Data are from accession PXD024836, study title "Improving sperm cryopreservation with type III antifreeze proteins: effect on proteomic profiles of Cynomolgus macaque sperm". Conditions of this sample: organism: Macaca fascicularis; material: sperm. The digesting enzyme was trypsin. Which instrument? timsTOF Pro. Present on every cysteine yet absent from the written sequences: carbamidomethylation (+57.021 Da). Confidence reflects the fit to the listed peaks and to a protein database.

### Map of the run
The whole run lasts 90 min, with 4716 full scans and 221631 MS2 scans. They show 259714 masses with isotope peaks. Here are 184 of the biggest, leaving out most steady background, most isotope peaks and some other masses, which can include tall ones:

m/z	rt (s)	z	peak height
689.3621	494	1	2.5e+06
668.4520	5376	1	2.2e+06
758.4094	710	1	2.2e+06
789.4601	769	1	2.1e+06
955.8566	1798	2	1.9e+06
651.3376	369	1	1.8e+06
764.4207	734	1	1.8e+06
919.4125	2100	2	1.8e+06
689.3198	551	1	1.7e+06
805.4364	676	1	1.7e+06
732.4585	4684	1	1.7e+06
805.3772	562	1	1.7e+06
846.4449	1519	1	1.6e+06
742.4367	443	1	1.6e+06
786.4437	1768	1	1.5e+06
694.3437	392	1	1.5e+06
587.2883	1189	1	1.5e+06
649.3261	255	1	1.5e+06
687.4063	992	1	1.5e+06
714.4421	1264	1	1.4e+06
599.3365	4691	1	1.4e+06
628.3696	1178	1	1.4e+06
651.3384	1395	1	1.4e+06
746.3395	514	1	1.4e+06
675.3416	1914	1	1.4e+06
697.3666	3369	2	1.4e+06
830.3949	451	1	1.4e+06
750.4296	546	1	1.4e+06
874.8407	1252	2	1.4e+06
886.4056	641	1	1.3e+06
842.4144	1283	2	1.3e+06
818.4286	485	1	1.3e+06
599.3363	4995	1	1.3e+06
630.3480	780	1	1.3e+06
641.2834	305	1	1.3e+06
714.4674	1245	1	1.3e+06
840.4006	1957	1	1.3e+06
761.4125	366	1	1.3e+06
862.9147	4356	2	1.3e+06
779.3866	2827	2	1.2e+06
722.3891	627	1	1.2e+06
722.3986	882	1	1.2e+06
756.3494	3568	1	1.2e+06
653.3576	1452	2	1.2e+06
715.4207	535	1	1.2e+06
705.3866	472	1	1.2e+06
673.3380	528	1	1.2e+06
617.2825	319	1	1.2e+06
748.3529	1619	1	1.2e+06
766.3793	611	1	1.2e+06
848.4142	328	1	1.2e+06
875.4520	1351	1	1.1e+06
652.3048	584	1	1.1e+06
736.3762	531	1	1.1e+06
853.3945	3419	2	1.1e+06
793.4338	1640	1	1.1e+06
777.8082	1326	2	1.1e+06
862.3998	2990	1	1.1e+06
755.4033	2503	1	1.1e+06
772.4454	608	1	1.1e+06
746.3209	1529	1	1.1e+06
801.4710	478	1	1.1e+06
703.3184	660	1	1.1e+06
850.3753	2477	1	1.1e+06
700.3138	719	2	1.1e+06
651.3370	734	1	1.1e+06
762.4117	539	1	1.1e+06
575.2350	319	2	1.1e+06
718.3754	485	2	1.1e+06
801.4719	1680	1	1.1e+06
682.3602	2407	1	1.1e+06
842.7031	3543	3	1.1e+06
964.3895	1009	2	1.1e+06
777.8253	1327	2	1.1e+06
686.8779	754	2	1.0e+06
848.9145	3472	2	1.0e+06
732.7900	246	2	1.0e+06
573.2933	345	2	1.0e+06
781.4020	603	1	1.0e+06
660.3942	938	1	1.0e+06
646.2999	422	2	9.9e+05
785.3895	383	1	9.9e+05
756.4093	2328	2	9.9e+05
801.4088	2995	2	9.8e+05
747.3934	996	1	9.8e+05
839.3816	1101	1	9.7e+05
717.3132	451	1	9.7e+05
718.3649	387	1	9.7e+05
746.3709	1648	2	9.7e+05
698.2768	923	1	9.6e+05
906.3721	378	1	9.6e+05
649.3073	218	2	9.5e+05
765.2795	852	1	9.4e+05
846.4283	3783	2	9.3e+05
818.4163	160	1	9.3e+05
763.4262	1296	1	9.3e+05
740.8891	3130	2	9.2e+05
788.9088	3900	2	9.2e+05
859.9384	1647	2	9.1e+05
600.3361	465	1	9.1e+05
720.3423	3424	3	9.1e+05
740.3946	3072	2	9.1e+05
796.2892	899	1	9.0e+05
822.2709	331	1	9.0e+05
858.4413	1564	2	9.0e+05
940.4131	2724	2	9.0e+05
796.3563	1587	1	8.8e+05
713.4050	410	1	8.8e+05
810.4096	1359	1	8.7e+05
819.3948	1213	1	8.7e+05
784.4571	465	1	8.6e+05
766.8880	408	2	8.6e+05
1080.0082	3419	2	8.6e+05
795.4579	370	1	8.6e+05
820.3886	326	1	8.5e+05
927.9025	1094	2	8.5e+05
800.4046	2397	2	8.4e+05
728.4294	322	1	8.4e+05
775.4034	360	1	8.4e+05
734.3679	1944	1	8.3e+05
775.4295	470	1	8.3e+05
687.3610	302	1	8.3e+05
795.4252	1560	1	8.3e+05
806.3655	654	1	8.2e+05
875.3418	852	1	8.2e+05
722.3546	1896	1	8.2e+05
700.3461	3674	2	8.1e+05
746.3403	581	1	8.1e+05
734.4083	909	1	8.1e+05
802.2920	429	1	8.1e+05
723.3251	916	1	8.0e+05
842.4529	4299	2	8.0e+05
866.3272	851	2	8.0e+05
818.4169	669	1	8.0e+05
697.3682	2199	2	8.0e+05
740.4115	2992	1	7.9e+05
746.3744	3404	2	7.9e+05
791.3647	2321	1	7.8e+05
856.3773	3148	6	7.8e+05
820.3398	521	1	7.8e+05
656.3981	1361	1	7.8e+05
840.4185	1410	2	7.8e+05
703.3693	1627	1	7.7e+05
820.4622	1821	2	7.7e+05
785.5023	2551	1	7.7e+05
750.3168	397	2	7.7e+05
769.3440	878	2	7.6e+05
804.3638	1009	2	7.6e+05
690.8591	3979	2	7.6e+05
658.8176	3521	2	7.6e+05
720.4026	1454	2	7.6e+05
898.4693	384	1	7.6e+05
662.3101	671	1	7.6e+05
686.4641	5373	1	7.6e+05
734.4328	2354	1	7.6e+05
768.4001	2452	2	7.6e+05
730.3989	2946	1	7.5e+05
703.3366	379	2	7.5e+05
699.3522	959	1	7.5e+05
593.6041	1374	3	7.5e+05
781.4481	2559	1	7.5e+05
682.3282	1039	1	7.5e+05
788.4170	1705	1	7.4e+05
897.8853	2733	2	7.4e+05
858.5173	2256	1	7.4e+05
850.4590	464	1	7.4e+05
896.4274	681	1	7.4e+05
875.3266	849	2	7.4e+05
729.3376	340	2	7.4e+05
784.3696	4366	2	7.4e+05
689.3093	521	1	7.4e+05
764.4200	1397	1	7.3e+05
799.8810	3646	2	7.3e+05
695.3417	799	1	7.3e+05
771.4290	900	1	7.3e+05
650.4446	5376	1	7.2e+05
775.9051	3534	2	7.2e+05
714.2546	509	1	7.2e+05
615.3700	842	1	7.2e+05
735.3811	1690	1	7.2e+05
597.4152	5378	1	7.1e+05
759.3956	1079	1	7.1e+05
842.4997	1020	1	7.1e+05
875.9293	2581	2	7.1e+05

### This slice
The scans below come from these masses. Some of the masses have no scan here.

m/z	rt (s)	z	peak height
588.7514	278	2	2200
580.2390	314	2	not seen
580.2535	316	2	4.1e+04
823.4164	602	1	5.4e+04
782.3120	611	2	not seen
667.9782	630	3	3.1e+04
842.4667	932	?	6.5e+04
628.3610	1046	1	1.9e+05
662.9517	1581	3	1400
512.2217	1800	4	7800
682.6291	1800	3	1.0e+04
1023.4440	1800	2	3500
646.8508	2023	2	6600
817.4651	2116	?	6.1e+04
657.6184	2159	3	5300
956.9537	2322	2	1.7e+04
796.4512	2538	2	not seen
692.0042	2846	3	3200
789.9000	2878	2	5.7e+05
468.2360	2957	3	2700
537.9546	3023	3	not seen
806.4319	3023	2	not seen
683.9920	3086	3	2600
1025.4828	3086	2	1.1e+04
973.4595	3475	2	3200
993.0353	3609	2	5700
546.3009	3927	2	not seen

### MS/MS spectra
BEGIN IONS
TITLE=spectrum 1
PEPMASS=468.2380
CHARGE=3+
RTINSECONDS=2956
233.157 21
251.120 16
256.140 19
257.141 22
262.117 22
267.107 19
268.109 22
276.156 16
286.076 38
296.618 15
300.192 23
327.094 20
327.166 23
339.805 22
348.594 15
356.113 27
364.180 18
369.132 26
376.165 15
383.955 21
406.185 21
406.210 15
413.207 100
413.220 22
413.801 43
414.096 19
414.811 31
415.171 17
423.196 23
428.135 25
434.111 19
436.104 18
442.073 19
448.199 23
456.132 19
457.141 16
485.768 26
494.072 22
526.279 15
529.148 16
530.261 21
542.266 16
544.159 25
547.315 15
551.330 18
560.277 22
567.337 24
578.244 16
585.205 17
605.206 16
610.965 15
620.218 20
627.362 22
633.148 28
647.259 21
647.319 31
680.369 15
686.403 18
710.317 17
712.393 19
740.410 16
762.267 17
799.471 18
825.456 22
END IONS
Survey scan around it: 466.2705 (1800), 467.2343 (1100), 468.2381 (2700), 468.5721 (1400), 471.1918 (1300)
Marked peaks: 276.156 = y2, 413.220 = y3, 712.393 = y6, 578.244 = b4, 485.768 = y8-18^2+
Assignment: MPWYLSVIHEK
Est. probability: 0.90

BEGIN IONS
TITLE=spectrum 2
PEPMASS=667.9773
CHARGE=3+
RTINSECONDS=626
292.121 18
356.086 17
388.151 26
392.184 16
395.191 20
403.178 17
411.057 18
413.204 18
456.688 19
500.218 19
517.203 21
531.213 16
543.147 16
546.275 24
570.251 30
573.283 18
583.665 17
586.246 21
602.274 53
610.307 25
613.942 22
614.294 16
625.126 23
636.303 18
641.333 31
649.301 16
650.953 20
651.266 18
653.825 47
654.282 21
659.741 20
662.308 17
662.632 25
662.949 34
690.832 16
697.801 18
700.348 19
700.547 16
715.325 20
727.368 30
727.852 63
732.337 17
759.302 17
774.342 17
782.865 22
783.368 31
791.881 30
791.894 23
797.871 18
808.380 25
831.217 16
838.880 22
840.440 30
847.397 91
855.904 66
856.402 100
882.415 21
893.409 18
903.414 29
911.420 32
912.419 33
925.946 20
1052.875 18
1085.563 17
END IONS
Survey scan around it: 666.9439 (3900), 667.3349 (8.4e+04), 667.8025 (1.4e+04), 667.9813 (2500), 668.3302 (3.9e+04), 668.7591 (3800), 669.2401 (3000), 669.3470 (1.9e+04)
Marked peaks: 413.204 = y3, 840.440 = y7, 546.275 = y9^2+, 610.307 = y11^2+, 653.825 = y12^2+, 727.368 = y13^2+, 791.881 = y14^2+, 855.904 = y15^2+, 573.283 = y10-17^2+, 782.865 = y14-18^2+, 783.368 = y14-17^2+, 847.397 = y15-17^2+, 911.420 = y16-17^2+, 531.213 = b4-18, 392.184 = a3, 662.308 = precursor-17^3+, 856.402 = y15^2+ M+1
Assignment: YQQEFSGAHNTVNIEHK
Est. probability: 0.90

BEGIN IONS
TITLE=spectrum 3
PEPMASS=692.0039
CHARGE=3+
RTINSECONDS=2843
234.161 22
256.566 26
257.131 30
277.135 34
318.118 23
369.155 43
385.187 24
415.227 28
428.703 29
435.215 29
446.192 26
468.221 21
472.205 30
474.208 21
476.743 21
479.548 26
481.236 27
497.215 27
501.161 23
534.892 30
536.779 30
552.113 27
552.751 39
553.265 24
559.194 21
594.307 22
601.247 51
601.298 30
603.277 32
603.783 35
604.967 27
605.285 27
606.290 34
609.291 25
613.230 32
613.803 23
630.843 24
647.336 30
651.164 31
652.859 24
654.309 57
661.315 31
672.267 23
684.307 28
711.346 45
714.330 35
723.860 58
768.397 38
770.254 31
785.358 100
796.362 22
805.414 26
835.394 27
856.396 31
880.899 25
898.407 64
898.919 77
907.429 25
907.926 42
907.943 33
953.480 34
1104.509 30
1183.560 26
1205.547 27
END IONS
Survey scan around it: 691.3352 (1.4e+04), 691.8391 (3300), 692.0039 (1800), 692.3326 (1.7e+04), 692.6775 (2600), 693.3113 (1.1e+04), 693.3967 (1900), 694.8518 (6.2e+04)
Marked peaks: 472.205 = y3, 601.247 = y4, 714.330 = y5, 785.358 = y6, 856.396 = y7, 428.703 = y7^2+, 1104.509 = y9, 1205.547 = y10, 603.277 = y10^2+, 723.860 = y12^2+, 907.429 = y15^2+, 605.285 = y15^3+, 654.309 = y16^3+, 318.118 = y2-17, 898.407 = y15-18^2+, 898.919 = y15-17^2+, 953.480 = b8-17, 481.236 = int QQ[Ammonia-loss]QL, 603.783 = y10^2+ M+1, 907.926 = y15^2+ M+1
Assignment: LFQQQ[Ammonia-loss]QLTFTAALEHCR
Est. probability: 0.25
Alternatives: LFQ[Ammonia-loss]QQQLTFTAALEHCR - 0.25; LFQQ[Ammonia-loss]QQLTFTAALEHCR - 0.25

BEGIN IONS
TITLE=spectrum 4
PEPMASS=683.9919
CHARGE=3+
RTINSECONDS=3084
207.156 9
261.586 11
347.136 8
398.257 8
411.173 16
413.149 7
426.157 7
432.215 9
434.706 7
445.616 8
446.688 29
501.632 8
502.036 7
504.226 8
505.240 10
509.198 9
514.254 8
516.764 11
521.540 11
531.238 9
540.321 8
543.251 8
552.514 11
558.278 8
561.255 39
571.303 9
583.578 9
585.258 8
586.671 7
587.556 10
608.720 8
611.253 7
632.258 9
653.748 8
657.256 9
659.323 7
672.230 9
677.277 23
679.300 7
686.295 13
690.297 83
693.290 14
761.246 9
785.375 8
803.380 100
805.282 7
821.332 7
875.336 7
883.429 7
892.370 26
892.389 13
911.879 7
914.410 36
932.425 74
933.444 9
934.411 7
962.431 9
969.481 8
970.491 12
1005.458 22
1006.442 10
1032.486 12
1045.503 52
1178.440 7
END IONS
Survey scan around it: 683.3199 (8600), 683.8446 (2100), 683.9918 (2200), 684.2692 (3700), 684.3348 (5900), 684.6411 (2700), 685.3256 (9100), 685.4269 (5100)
Marked peaks: 432.215 = y3, 561.255 = y4, 690.297 = y5, 803.380 = y6, 932.425 = y7, 1045.503 = y8, 821.332 = b8, 892.370 = b9, 1005.458 = b10, 543.251 = y4-18, 785.375 = y6-18, 914.410 = y7-18, 514.254 = y8-18^2+, 875.336 = b9-17
Assignment: SQTMSSAQALLELEEQER
Est. probability: 0.99

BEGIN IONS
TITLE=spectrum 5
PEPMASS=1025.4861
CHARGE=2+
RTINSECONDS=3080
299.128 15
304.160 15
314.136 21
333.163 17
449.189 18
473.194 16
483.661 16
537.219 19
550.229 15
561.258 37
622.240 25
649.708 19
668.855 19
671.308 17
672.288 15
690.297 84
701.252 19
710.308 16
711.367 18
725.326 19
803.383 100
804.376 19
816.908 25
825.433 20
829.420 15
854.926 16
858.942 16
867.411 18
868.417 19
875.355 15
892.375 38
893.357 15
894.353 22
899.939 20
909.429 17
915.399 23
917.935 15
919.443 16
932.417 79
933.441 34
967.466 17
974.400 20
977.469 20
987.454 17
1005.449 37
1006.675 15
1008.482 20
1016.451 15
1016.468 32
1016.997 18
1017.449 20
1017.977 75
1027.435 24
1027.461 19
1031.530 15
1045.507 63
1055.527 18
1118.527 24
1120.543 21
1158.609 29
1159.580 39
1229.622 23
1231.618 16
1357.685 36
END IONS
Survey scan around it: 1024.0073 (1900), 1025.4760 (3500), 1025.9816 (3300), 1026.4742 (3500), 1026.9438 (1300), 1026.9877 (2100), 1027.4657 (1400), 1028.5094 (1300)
Same neutral mass as scan 4, at another charge and at about the same time. Shared peaks include scan 4's b9, b10, y4, y5, y6, y7 and y8.
Marked peaks: 304.160 = y2, 561.258 = y4, 690.297 = y5, 803.383 = y6, 932.417 = y7, 1045.507 = y8, 1229.622 = y10, 1357.685 = y11, 867.411 = y15^2+, 917.935 = y16^2+, 622.240 = b6, 892.375 = b9, 1005.449 = b10, 1118.527 = b11, 672.288 = y5-18, 915.399 = y7-17, 909.429 = y16-17^2+, 299.128 = b3-18, 875.355 = b9-17, 987.454 = b10-18, 1016.468 = precursor-18^2+
Assignment: SQTMSSAQALLELEEQER
Est. probability: 0.99

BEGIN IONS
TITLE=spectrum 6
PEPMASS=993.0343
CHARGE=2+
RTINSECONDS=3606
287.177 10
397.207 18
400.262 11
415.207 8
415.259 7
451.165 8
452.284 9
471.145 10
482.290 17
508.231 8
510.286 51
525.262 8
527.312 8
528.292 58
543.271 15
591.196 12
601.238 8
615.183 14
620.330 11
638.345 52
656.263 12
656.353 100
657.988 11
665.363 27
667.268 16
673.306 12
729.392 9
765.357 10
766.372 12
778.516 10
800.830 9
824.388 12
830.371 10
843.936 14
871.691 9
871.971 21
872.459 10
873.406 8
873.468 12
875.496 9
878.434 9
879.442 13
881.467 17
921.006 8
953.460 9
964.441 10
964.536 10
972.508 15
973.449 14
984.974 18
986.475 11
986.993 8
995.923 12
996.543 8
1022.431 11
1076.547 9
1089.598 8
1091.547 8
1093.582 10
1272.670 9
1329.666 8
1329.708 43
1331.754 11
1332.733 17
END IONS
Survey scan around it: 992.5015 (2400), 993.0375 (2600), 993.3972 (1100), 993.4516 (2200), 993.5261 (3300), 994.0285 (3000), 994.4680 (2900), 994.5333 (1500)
Marked peaks: 765.357 = y7, 878.434 = y8, 1329.708 = y12, 665.363 = y12^2+, 729.392 = y13^2+, 871.971 = y16^2+, 415.207 = b4, 528.292 = b5, 656.353 = b6, 881.467 = b8, 397.207 = b4-18, 510.286 = b5-18, 638.345 = b6-18, 452.284 = int PQLI
Assignment: ELTALQPQLILTSEETAK
Est. probability: 0.90

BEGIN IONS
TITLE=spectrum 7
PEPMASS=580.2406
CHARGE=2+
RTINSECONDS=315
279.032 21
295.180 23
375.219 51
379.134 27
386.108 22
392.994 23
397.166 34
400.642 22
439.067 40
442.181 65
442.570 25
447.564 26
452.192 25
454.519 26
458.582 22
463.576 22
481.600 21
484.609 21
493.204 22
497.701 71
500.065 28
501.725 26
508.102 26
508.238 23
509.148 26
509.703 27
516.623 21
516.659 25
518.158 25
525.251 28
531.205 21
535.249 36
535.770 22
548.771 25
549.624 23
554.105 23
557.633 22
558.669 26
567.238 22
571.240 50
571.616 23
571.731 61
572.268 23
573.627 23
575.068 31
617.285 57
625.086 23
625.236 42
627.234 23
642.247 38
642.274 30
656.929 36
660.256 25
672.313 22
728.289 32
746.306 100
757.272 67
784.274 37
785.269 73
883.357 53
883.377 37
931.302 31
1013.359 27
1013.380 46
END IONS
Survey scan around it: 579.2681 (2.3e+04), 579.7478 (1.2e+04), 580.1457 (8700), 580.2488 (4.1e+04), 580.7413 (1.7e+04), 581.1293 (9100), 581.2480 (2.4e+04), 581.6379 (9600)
Marked peaks: 375.219 = y3, 535.249 = y4, 746.306 = y6, 883.377 = y7, 625.236 = b5, 785.269 = b6, 1013.380 = b8, 728.289 = y6-18, 497.701 = y8-18^2+, 757.272 = a6, 571.240 = precursor-18^2+, 571.731 = precursor-17^2+
Assignment: FEHN[Ammonia-loss]NCLDK
Est. probability: 0.25
Alternatives: FEHNN[Ammonia-loss]CLDK - 0.25

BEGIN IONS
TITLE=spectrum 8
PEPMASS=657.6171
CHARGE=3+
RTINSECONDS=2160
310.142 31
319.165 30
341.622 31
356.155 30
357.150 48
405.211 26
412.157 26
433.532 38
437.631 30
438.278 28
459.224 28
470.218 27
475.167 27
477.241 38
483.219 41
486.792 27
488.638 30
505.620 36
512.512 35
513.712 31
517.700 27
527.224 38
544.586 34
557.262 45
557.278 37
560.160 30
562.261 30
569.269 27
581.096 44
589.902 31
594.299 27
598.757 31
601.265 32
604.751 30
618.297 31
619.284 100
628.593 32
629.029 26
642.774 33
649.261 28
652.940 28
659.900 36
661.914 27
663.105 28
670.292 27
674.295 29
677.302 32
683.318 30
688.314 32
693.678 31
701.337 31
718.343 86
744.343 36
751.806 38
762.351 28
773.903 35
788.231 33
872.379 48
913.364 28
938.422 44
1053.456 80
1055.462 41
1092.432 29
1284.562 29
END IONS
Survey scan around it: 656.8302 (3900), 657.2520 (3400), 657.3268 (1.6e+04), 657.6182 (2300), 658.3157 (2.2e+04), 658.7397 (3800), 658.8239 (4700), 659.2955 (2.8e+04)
Marked peaks: 319.165 = y3, 619.284 = y5, 310.142 = y5^2+, 718.343 = y6, 938.422 = y8, 1053.456 = y9, 557.278 = b5, 688.314 = b6, 601.265 = y5-18, 701.337 = y6-17, 670.292 = b6-18
Assignment: PMQLSMTEDGYVHYGDK
Est. probability: 0.90

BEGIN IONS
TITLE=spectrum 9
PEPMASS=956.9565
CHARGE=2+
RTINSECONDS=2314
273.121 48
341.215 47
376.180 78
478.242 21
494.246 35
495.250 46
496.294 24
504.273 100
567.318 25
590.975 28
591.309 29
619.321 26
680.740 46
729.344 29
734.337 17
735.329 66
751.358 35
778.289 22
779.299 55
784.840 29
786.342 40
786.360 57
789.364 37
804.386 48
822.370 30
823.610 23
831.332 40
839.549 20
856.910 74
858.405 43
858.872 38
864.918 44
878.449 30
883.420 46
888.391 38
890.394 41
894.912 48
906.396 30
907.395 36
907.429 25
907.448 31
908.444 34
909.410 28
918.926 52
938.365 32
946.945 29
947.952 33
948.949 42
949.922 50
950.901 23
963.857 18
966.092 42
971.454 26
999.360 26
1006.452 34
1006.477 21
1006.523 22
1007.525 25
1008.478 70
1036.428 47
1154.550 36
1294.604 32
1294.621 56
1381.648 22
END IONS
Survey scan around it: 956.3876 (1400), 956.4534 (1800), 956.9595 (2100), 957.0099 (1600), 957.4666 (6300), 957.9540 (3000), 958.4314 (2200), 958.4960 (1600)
Marked peaks: 751.358 = y6, 907.448 = y8, 1006.523 = y9, 1294.621 = y12, 1381.648 = y13, 883.420 = y17^2+, 376.180 = b3, 619.321 = b6, 907.429 = b9, 1006.477 = b10, 734.337 = y6-17, 495.250 = y9-17^2+, 890.394 = b9-17, 591.309 = a6, 947.952 = precursor-18^2+, 908.444 = y8 M+1, 1007.525 = y9 M+1
Assignment: FLDGVSSSNVGVQEPYSK
Est. probability: 0.90

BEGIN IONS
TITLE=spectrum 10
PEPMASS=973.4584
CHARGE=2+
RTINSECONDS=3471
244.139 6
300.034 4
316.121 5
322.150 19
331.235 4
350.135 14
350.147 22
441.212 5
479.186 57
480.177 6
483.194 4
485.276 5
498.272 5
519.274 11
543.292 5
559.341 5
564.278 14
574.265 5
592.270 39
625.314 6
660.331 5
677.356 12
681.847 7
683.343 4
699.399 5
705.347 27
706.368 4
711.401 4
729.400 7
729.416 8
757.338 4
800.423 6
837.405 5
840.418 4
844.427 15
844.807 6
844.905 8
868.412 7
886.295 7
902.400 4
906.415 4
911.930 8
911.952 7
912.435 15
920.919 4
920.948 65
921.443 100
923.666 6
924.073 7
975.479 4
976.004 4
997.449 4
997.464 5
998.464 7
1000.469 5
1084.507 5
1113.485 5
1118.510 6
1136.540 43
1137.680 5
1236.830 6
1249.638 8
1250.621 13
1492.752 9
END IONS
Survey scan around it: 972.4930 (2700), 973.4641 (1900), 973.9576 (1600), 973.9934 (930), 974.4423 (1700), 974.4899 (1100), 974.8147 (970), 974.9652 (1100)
Marked peaks: nothing assigned
Assignment: no confident match

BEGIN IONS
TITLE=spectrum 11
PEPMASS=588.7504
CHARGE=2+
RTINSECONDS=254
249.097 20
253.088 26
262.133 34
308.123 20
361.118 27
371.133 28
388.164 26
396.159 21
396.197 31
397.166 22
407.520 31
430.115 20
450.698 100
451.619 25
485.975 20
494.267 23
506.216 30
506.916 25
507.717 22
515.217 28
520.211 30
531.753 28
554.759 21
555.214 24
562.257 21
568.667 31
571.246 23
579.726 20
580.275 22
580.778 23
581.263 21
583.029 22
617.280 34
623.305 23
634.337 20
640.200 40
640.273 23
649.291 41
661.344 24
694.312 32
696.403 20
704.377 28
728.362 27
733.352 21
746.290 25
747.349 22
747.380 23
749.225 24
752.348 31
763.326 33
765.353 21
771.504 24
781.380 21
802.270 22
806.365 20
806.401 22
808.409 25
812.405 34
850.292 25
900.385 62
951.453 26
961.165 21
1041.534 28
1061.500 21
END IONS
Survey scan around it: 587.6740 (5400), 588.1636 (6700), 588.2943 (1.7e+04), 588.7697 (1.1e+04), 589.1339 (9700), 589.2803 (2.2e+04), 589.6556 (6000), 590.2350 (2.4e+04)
Marked peaks: 262.133 = y2, 649.291 = y5, 763.326 = y6, 900.385 = y7, 450.698 = y7^2+, 515.217 = y8^2+, 802.270 = b6, 746.290 = y6-17, 506.216 = y8-18^2+, 396.159 = b3-18
Assignment: FEHNNCLDK
Est. probability: 0.99

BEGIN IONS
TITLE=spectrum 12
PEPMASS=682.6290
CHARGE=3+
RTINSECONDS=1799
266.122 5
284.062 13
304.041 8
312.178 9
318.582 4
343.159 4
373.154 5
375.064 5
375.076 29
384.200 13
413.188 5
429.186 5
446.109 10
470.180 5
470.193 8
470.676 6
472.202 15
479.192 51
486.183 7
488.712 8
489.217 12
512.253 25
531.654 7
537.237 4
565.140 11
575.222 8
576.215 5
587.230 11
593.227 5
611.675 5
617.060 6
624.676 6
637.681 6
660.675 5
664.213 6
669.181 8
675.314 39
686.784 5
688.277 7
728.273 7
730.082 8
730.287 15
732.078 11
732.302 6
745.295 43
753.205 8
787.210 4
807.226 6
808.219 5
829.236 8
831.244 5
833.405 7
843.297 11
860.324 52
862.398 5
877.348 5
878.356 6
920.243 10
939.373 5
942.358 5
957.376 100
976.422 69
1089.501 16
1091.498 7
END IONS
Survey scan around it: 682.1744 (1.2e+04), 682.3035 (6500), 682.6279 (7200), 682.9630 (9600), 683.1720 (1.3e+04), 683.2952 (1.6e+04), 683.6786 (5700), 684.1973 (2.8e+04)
Marked peaks: 312.178 = y2, 472.202 = y3, 587.230 = y4, 688.277 = y5, 745.295 = y6, 373.154 = y6^2+, 860.324 = y7, 957.376 = y8, 479.192 = y8^2+, 384.200 = b3, 512.253 = b4, 675.314 = b5, 976.422 = b7, 488.712 = b7^2+, 1089.501 = b8, 728.273 = y6-17, 843.297 = y7-17, 939.373 = y8-18, 470.193 = y8-18^2+, 470.676 = y8-17^2+, 266.122 = int HQ, 413.188 = int FHQ, 429.186 = int HQY, 593.227 = int QYWD
Assignment: VFHQYWDIPDGTDCHR
Est. probability: 0.99

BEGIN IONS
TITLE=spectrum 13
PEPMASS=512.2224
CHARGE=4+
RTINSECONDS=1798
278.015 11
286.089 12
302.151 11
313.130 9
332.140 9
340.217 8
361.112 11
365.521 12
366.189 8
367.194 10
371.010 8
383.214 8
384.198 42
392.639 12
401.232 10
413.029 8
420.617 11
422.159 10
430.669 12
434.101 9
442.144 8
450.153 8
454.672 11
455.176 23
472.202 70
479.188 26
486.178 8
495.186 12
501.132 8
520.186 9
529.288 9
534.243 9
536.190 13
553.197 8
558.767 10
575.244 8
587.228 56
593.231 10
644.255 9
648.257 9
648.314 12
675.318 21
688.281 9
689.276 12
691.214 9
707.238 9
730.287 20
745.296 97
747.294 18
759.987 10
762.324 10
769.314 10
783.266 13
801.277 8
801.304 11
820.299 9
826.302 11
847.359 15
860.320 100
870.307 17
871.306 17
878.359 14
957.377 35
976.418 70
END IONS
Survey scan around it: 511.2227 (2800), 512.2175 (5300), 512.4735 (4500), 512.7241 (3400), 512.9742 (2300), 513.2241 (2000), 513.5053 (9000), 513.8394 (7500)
The same neutral mass as scan 12, at another charge and at about the same time. The peaks in common include scan 12's b7, y3, y4, y5, y6, y7, y8 and y8^2+.
Marked peaks: 472.202 = y3, 587.228 = y4, 688.281 = y5, 745.296 = y6, 860.320 = y7, 430.669 = y7^2+, 957.377 = y8, 479.188 = y8^2+, 384.198 = b3, 675.318 = b5, 976.418 = b7, 455.176 = y3-17, 366.189 = b3-18, 486.178 = int PDGTD, 593.231 = int QYWD
Assignment: VFHQYWDIPDGTDCHR
Est. probability: 0.99

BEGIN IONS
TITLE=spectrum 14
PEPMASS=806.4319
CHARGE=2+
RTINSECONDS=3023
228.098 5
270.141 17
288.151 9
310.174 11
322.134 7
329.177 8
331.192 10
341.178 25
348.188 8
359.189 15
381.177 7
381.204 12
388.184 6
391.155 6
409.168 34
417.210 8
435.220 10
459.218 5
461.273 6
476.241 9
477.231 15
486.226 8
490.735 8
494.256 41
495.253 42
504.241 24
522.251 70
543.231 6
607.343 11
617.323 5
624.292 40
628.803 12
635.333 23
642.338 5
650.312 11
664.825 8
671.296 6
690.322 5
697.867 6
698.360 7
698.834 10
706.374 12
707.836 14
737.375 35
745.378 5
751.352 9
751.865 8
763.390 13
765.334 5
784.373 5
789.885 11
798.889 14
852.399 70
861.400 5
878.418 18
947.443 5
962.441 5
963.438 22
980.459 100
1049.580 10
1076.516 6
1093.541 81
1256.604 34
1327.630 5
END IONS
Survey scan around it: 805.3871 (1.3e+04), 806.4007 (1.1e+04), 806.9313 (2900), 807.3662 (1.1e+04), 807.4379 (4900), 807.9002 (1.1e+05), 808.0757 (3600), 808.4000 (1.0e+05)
Marked peaks: nothing assigned
Assignment: no confident match

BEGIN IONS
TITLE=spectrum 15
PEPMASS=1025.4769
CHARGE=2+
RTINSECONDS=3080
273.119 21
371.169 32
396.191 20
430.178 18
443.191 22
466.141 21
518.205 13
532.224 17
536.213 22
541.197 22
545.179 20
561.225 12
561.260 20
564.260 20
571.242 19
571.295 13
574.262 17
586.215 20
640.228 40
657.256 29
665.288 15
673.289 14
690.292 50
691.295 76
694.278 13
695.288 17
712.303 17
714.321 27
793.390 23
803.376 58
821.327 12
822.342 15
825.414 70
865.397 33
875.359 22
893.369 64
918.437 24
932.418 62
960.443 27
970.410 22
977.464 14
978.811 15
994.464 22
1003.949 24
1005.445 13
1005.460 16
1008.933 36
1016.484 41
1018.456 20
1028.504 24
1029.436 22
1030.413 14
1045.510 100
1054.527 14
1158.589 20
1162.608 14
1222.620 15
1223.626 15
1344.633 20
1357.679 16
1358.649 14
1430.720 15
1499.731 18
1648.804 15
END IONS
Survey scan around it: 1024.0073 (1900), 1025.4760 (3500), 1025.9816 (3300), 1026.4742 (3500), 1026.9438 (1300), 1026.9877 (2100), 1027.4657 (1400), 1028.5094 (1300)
Same neutral mass as scan 4, in a different charge state and at about the same time. Recurring here: that scan's b8, b10, y4, y5, y6, y7 and y8.
Marked peaks: 561.260 = y4, 690.292 = y5, 803.376 = y6, 932.418 = y7, 1045.510 = y8, 1158.589 = y9, 1357.679 = y11, 821.327 = b8, 1005.460 = b10, 673.289 = y5-17, 1028.504 = y8-17, 571.295 = y9-17^2+, 793.390 = y14-17^2+, 430.178 = b4-18, 875.359 = b9-17, 977.464 = a10, 1016.484 = precursor-18^2+
Assignment: SQTMSSAQALLELEEQER
Est. probability: 0.90

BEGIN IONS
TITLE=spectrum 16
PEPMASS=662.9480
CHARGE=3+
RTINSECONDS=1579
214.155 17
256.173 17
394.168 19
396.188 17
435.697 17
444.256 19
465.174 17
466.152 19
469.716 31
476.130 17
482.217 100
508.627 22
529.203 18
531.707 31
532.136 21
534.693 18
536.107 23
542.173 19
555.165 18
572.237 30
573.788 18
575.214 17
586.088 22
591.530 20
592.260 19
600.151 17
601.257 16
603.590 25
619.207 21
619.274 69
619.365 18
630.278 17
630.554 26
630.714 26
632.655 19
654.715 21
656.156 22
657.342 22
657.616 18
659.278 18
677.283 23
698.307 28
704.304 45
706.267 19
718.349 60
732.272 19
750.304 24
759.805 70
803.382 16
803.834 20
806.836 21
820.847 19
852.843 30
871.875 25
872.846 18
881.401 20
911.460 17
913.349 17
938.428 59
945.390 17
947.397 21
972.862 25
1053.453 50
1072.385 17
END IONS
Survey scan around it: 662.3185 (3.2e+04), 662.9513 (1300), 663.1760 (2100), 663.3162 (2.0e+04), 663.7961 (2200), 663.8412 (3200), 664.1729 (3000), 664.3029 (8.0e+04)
Compared with scan 8, the neutral mass is about 15.99 Da heavier. The peaks in common include scan 8's y5, y6, y8 and y9. Shifted by that mass: that scan's b6 to 704.304.
Marked peaks: 482.217 = y4, 619.274 = y5, 718.349 = y6, 881.401 = y7, 938.428 = y8, 469.716 = y8^2+, 1053.453 = y9, 871.875 = y15^2+, 945.390 = y16^2+, 704.304 = b6, 601.257 = y5-18
Assignment: PM[Oxidation]QLSMTEDGYVHYGDK
Est. probability: 0.70
Alternatives: PMQLSM[Oxidation]TEDGYVHYGDK - 0.30

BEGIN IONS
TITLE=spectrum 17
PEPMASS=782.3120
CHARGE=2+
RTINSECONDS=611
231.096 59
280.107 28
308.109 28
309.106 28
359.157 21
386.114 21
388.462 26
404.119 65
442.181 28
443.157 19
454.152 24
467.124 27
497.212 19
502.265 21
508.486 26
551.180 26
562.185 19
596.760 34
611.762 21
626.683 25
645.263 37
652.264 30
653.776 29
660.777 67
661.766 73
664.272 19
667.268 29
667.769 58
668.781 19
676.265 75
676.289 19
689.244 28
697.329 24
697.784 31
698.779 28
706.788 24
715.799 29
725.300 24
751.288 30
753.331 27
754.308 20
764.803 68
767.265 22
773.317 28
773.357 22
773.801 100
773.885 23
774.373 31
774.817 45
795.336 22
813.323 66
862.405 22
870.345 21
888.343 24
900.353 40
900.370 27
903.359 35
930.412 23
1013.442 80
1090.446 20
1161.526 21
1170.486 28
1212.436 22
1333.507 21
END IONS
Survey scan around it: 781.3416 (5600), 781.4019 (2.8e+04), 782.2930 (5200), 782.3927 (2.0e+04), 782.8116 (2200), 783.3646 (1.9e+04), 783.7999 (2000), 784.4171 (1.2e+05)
Marked peaks: 231.096 = y2, 676.289 = y6, 813.323 = y7, 900.370 = y8, 1013.442 = y9, 660.777 = y11^2+, 725.300 = y12^2+, 404.119 = b3, 551.180 = b4, 664.272 = b5, 751.288 = b6, 888.343 = b7, 667.268 = b11^2+, 715.799 = b12^2+, 795.336 = y7-18, 442.181 = y8-17^2+, 652.264 = y11-17^2+, 386.114 = b3-18, 870.345 = b7-18, 706.788 = b12-18^2+, 773.317 = precursor-18^2+, 773.801 = precursor-17^2+, 359.157 = int KDD
Assignment: NECFLSHKDDSPD
Est. probability: 0.99

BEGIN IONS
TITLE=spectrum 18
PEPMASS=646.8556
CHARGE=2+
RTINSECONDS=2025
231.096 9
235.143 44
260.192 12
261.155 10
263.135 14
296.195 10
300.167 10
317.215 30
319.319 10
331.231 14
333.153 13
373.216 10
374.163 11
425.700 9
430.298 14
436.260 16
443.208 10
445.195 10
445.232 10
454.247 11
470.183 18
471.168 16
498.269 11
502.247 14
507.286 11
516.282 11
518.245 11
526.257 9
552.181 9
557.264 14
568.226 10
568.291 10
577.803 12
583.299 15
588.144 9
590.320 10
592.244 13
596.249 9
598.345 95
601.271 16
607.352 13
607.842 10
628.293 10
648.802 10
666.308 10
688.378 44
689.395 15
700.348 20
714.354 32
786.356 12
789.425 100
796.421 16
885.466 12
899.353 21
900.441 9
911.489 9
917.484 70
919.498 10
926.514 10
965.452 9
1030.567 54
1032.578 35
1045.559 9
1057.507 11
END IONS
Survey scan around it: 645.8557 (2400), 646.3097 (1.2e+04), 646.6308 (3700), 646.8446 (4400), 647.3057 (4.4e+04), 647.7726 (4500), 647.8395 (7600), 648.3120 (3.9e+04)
Marked peaks: 317.215 = y3, 430.298 = y4, 688.378 = y6, 789.425 = y7, 917.484 = y8, 1030.567 = y9, 263.135 = b2, 235.143 = a2
Assignment: YVLQTEELVAK
Est. probability: 0.99

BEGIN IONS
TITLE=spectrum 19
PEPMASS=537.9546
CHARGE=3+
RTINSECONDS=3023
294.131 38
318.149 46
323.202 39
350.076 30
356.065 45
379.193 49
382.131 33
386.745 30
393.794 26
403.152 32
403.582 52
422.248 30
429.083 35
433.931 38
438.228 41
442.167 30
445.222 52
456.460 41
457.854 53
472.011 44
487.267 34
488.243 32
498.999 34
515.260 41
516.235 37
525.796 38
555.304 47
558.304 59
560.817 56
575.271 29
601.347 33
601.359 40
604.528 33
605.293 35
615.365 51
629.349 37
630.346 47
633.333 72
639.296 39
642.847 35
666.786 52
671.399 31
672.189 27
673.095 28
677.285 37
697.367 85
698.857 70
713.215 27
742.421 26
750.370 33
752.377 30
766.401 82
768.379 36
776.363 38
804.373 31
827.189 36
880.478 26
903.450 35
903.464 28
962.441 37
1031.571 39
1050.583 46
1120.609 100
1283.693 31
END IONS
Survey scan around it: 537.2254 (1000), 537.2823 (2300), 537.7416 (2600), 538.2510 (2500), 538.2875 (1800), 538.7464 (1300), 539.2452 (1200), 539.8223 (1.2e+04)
Marked peaks: 379.193 = y3, 629.349 = y5, 766.401 = y6, 560.817 = y10^2+, 1283.693 = y11, 1120.609 = b10, 1031.571 = y9-18, 633.333 = y11-18^2+, 697.367 = y12-18^2+
Assignment: TVQYAGLLHHLTMK
Est. probability: 0.55

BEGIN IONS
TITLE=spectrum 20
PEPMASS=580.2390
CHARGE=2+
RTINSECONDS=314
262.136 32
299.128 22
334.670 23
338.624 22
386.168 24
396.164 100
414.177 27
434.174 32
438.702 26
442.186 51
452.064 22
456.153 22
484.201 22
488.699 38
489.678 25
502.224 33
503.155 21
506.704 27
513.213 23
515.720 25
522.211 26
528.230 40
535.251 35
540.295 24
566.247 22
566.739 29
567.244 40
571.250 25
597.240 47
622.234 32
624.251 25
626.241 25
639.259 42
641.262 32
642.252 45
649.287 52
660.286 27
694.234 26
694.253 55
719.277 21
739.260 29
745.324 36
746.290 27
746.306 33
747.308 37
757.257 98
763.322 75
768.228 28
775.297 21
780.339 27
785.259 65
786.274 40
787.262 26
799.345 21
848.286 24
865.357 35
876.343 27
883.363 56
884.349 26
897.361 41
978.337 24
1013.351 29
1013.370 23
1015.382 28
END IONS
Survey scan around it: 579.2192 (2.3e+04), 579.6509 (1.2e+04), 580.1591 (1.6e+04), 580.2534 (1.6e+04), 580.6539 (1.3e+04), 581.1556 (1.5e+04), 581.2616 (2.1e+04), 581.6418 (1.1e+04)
Relative to scan 11, this peptide measures about 17.02 Da lighter. Shared peaks include scan 11's y2 and y5. Moved by the same mass, divided by the ion's charge: scan 11's b6 to 785.259, y6 to 746.306, y7 to 883.363, y7^2+ to 442.186, y8^2+ to 506.704.
Marked peaks: 262.136 = y2, 535.251 = y4, 649.287 = y5, 746.306 = y6, 883.363 = y7, 442.186 = y7^2+, 506.704 = y8^2+, 414.177 = b3, 785.259 = b6, 1013.370 = b8, 865.357 = y7-18, 396.164 = b3-18, 768.228 = b6-17
Assignment: FEHN[Ammonia-loss]NCLDK
Est. probability: 0.70
Alternatives: FEHNN[Ammonia-loss]CLDK - 0.05

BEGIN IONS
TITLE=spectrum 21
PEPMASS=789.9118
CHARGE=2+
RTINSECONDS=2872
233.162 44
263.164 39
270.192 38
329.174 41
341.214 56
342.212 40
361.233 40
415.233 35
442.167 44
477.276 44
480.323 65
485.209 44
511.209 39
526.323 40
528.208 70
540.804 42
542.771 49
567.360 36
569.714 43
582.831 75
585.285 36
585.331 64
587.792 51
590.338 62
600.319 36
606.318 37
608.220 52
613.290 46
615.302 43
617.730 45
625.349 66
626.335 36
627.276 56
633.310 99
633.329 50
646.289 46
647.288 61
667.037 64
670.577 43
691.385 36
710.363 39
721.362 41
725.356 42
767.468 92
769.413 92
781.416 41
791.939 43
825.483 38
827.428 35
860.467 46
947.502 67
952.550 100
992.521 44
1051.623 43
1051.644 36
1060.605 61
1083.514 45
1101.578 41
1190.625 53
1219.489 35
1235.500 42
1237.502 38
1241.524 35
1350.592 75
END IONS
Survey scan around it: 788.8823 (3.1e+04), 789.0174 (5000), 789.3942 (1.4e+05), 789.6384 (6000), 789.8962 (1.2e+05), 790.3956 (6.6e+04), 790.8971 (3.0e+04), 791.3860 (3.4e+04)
Marked peaks: 528.208 = y4, 627.276 = y5, 270.192 = b2, 480.323 = b4, 567.360 = b5, 767.468 = b7, 952.550 = b9, 1051.623 = b10, 526.323 = b10^2+, 590.338 = b11^2+, 625.349 = b12-17^2+, 781.416 = precursor-17^2+
Assignment: IRPISSIGQVQSYM
Est. probability: 0.99

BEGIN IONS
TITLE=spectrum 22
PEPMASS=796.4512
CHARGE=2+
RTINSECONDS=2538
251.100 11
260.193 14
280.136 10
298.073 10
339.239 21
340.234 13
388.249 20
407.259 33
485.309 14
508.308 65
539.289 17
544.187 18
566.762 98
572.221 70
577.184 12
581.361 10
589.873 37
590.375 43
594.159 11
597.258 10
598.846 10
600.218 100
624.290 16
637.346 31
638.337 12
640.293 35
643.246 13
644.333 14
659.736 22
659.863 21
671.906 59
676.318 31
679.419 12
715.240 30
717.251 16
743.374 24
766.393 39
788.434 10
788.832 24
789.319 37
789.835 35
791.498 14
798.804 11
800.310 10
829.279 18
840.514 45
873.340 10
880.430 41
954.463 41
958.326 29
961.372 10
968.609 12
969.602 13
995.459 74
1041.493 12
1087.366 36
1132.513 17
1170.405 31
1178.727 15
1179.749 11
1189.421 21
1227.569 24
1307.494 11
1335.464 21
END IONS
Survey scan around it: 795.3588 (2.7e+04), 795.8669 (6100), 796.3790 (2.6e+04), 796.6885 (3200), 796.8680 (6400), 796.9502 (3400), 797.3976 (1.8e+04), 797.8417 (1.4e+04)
Marked peaks: 388.249 = y3, 840.514 = y7, 968.609 = y8, 1178.727 = y10, 589.873 = y10^2+, 251.100 = b2, 624.290 = b5, 581.361 = y10-17^2+, 590.375 = y10^2+ M+1
Assignment: SYYPLKPEIILQK
Est. probability: 0.60

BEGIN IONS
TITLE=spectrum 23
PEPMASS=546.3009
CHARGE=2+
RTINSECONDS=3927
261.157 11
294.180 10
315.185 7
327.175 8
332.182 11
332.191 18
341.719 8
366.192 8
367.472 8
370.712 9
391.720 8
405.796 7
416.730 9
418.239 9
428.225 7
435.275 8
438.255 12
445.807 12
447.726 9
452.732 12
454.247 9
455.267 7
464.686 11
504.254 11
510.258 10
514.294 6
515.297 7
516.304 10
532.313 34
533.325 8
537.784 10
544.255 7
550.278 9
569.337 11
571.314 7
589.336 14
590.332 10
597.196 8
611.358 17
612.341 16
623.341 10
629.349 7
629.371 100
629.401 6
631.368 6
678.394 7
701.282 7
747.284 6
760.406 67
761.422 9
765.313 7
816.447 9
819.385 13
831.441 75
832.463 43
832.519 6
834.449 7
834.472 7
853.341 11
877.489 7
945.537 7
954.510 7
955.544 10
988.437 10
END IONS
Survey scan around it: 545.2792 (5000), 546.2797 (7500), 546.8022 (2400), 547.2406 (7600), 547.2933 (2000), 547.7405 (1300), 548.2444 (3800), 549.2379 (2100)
Marked peaks: 435.275 = y3, 532.313 = y4, 629.371 = y5, 315.185 = y5^2+, 760.406 = y6, 831.441 = y7, 261.157 = b2, 332.191 = b3, 418.239 = y3-17, 515.297 = y4-17, 612.341 = y5-17, 537.784 = precursor-17^2+
Assignment: FLAMPPFLR
Est. probability: 0.75

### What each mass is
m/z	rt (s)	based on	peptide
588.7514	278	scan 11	FEHNNCLDK
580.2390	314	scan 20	FEHN[Ammonia-loss]NCLDK (uncertain)
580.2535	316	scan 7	FEHN[Ammonia-loss]NCLDK (only a guess)
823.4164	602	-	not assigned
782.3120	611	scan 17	NECFLSHKDDSPD
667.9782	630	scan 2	YQQEFSGAHNTVNIEHK
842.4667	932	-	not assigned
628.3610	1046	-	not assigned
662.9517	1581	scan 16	PM[Oxidation]QLSMTEDGYVHYGDK (site uncertain)
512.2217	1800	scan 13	VFHQYWDIPDGTDCHR
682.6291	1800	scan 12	VFHQYWDIPDGTDCHR
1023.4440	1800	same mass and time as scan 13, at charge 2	VFHQYWDIPDGTDCHR
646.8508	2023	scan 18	YVLQTEELVAK
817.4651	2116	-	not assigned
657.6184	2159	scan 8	PMQLSMTEDGYVHYGDK
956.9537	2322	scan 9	FLDGVSSSNVGVQEPYSK
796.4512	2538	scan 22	SYYPLKPEIILQK (uncertain)
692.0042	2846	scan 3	LFQQQ[Ammonia-loss]QLTFTAALEHCR (only a guess)
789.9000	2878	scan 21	IRPISSIGQVQSYM
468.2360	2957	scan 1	MPWYLSVIHEK
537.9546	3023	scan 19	TVQYAGLLHHLTMK (uncertain)
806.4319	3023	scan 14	not assigned
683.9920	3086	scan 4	SQTMSSAQALLELEEQER
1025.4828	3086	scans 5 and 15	SQTMSSAQALLELEEQER
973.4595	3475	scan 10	not assigned
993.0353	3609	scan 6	ELTALQPQLILTSEETAK
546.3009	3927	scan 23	FLAMPPFLR (uncertain)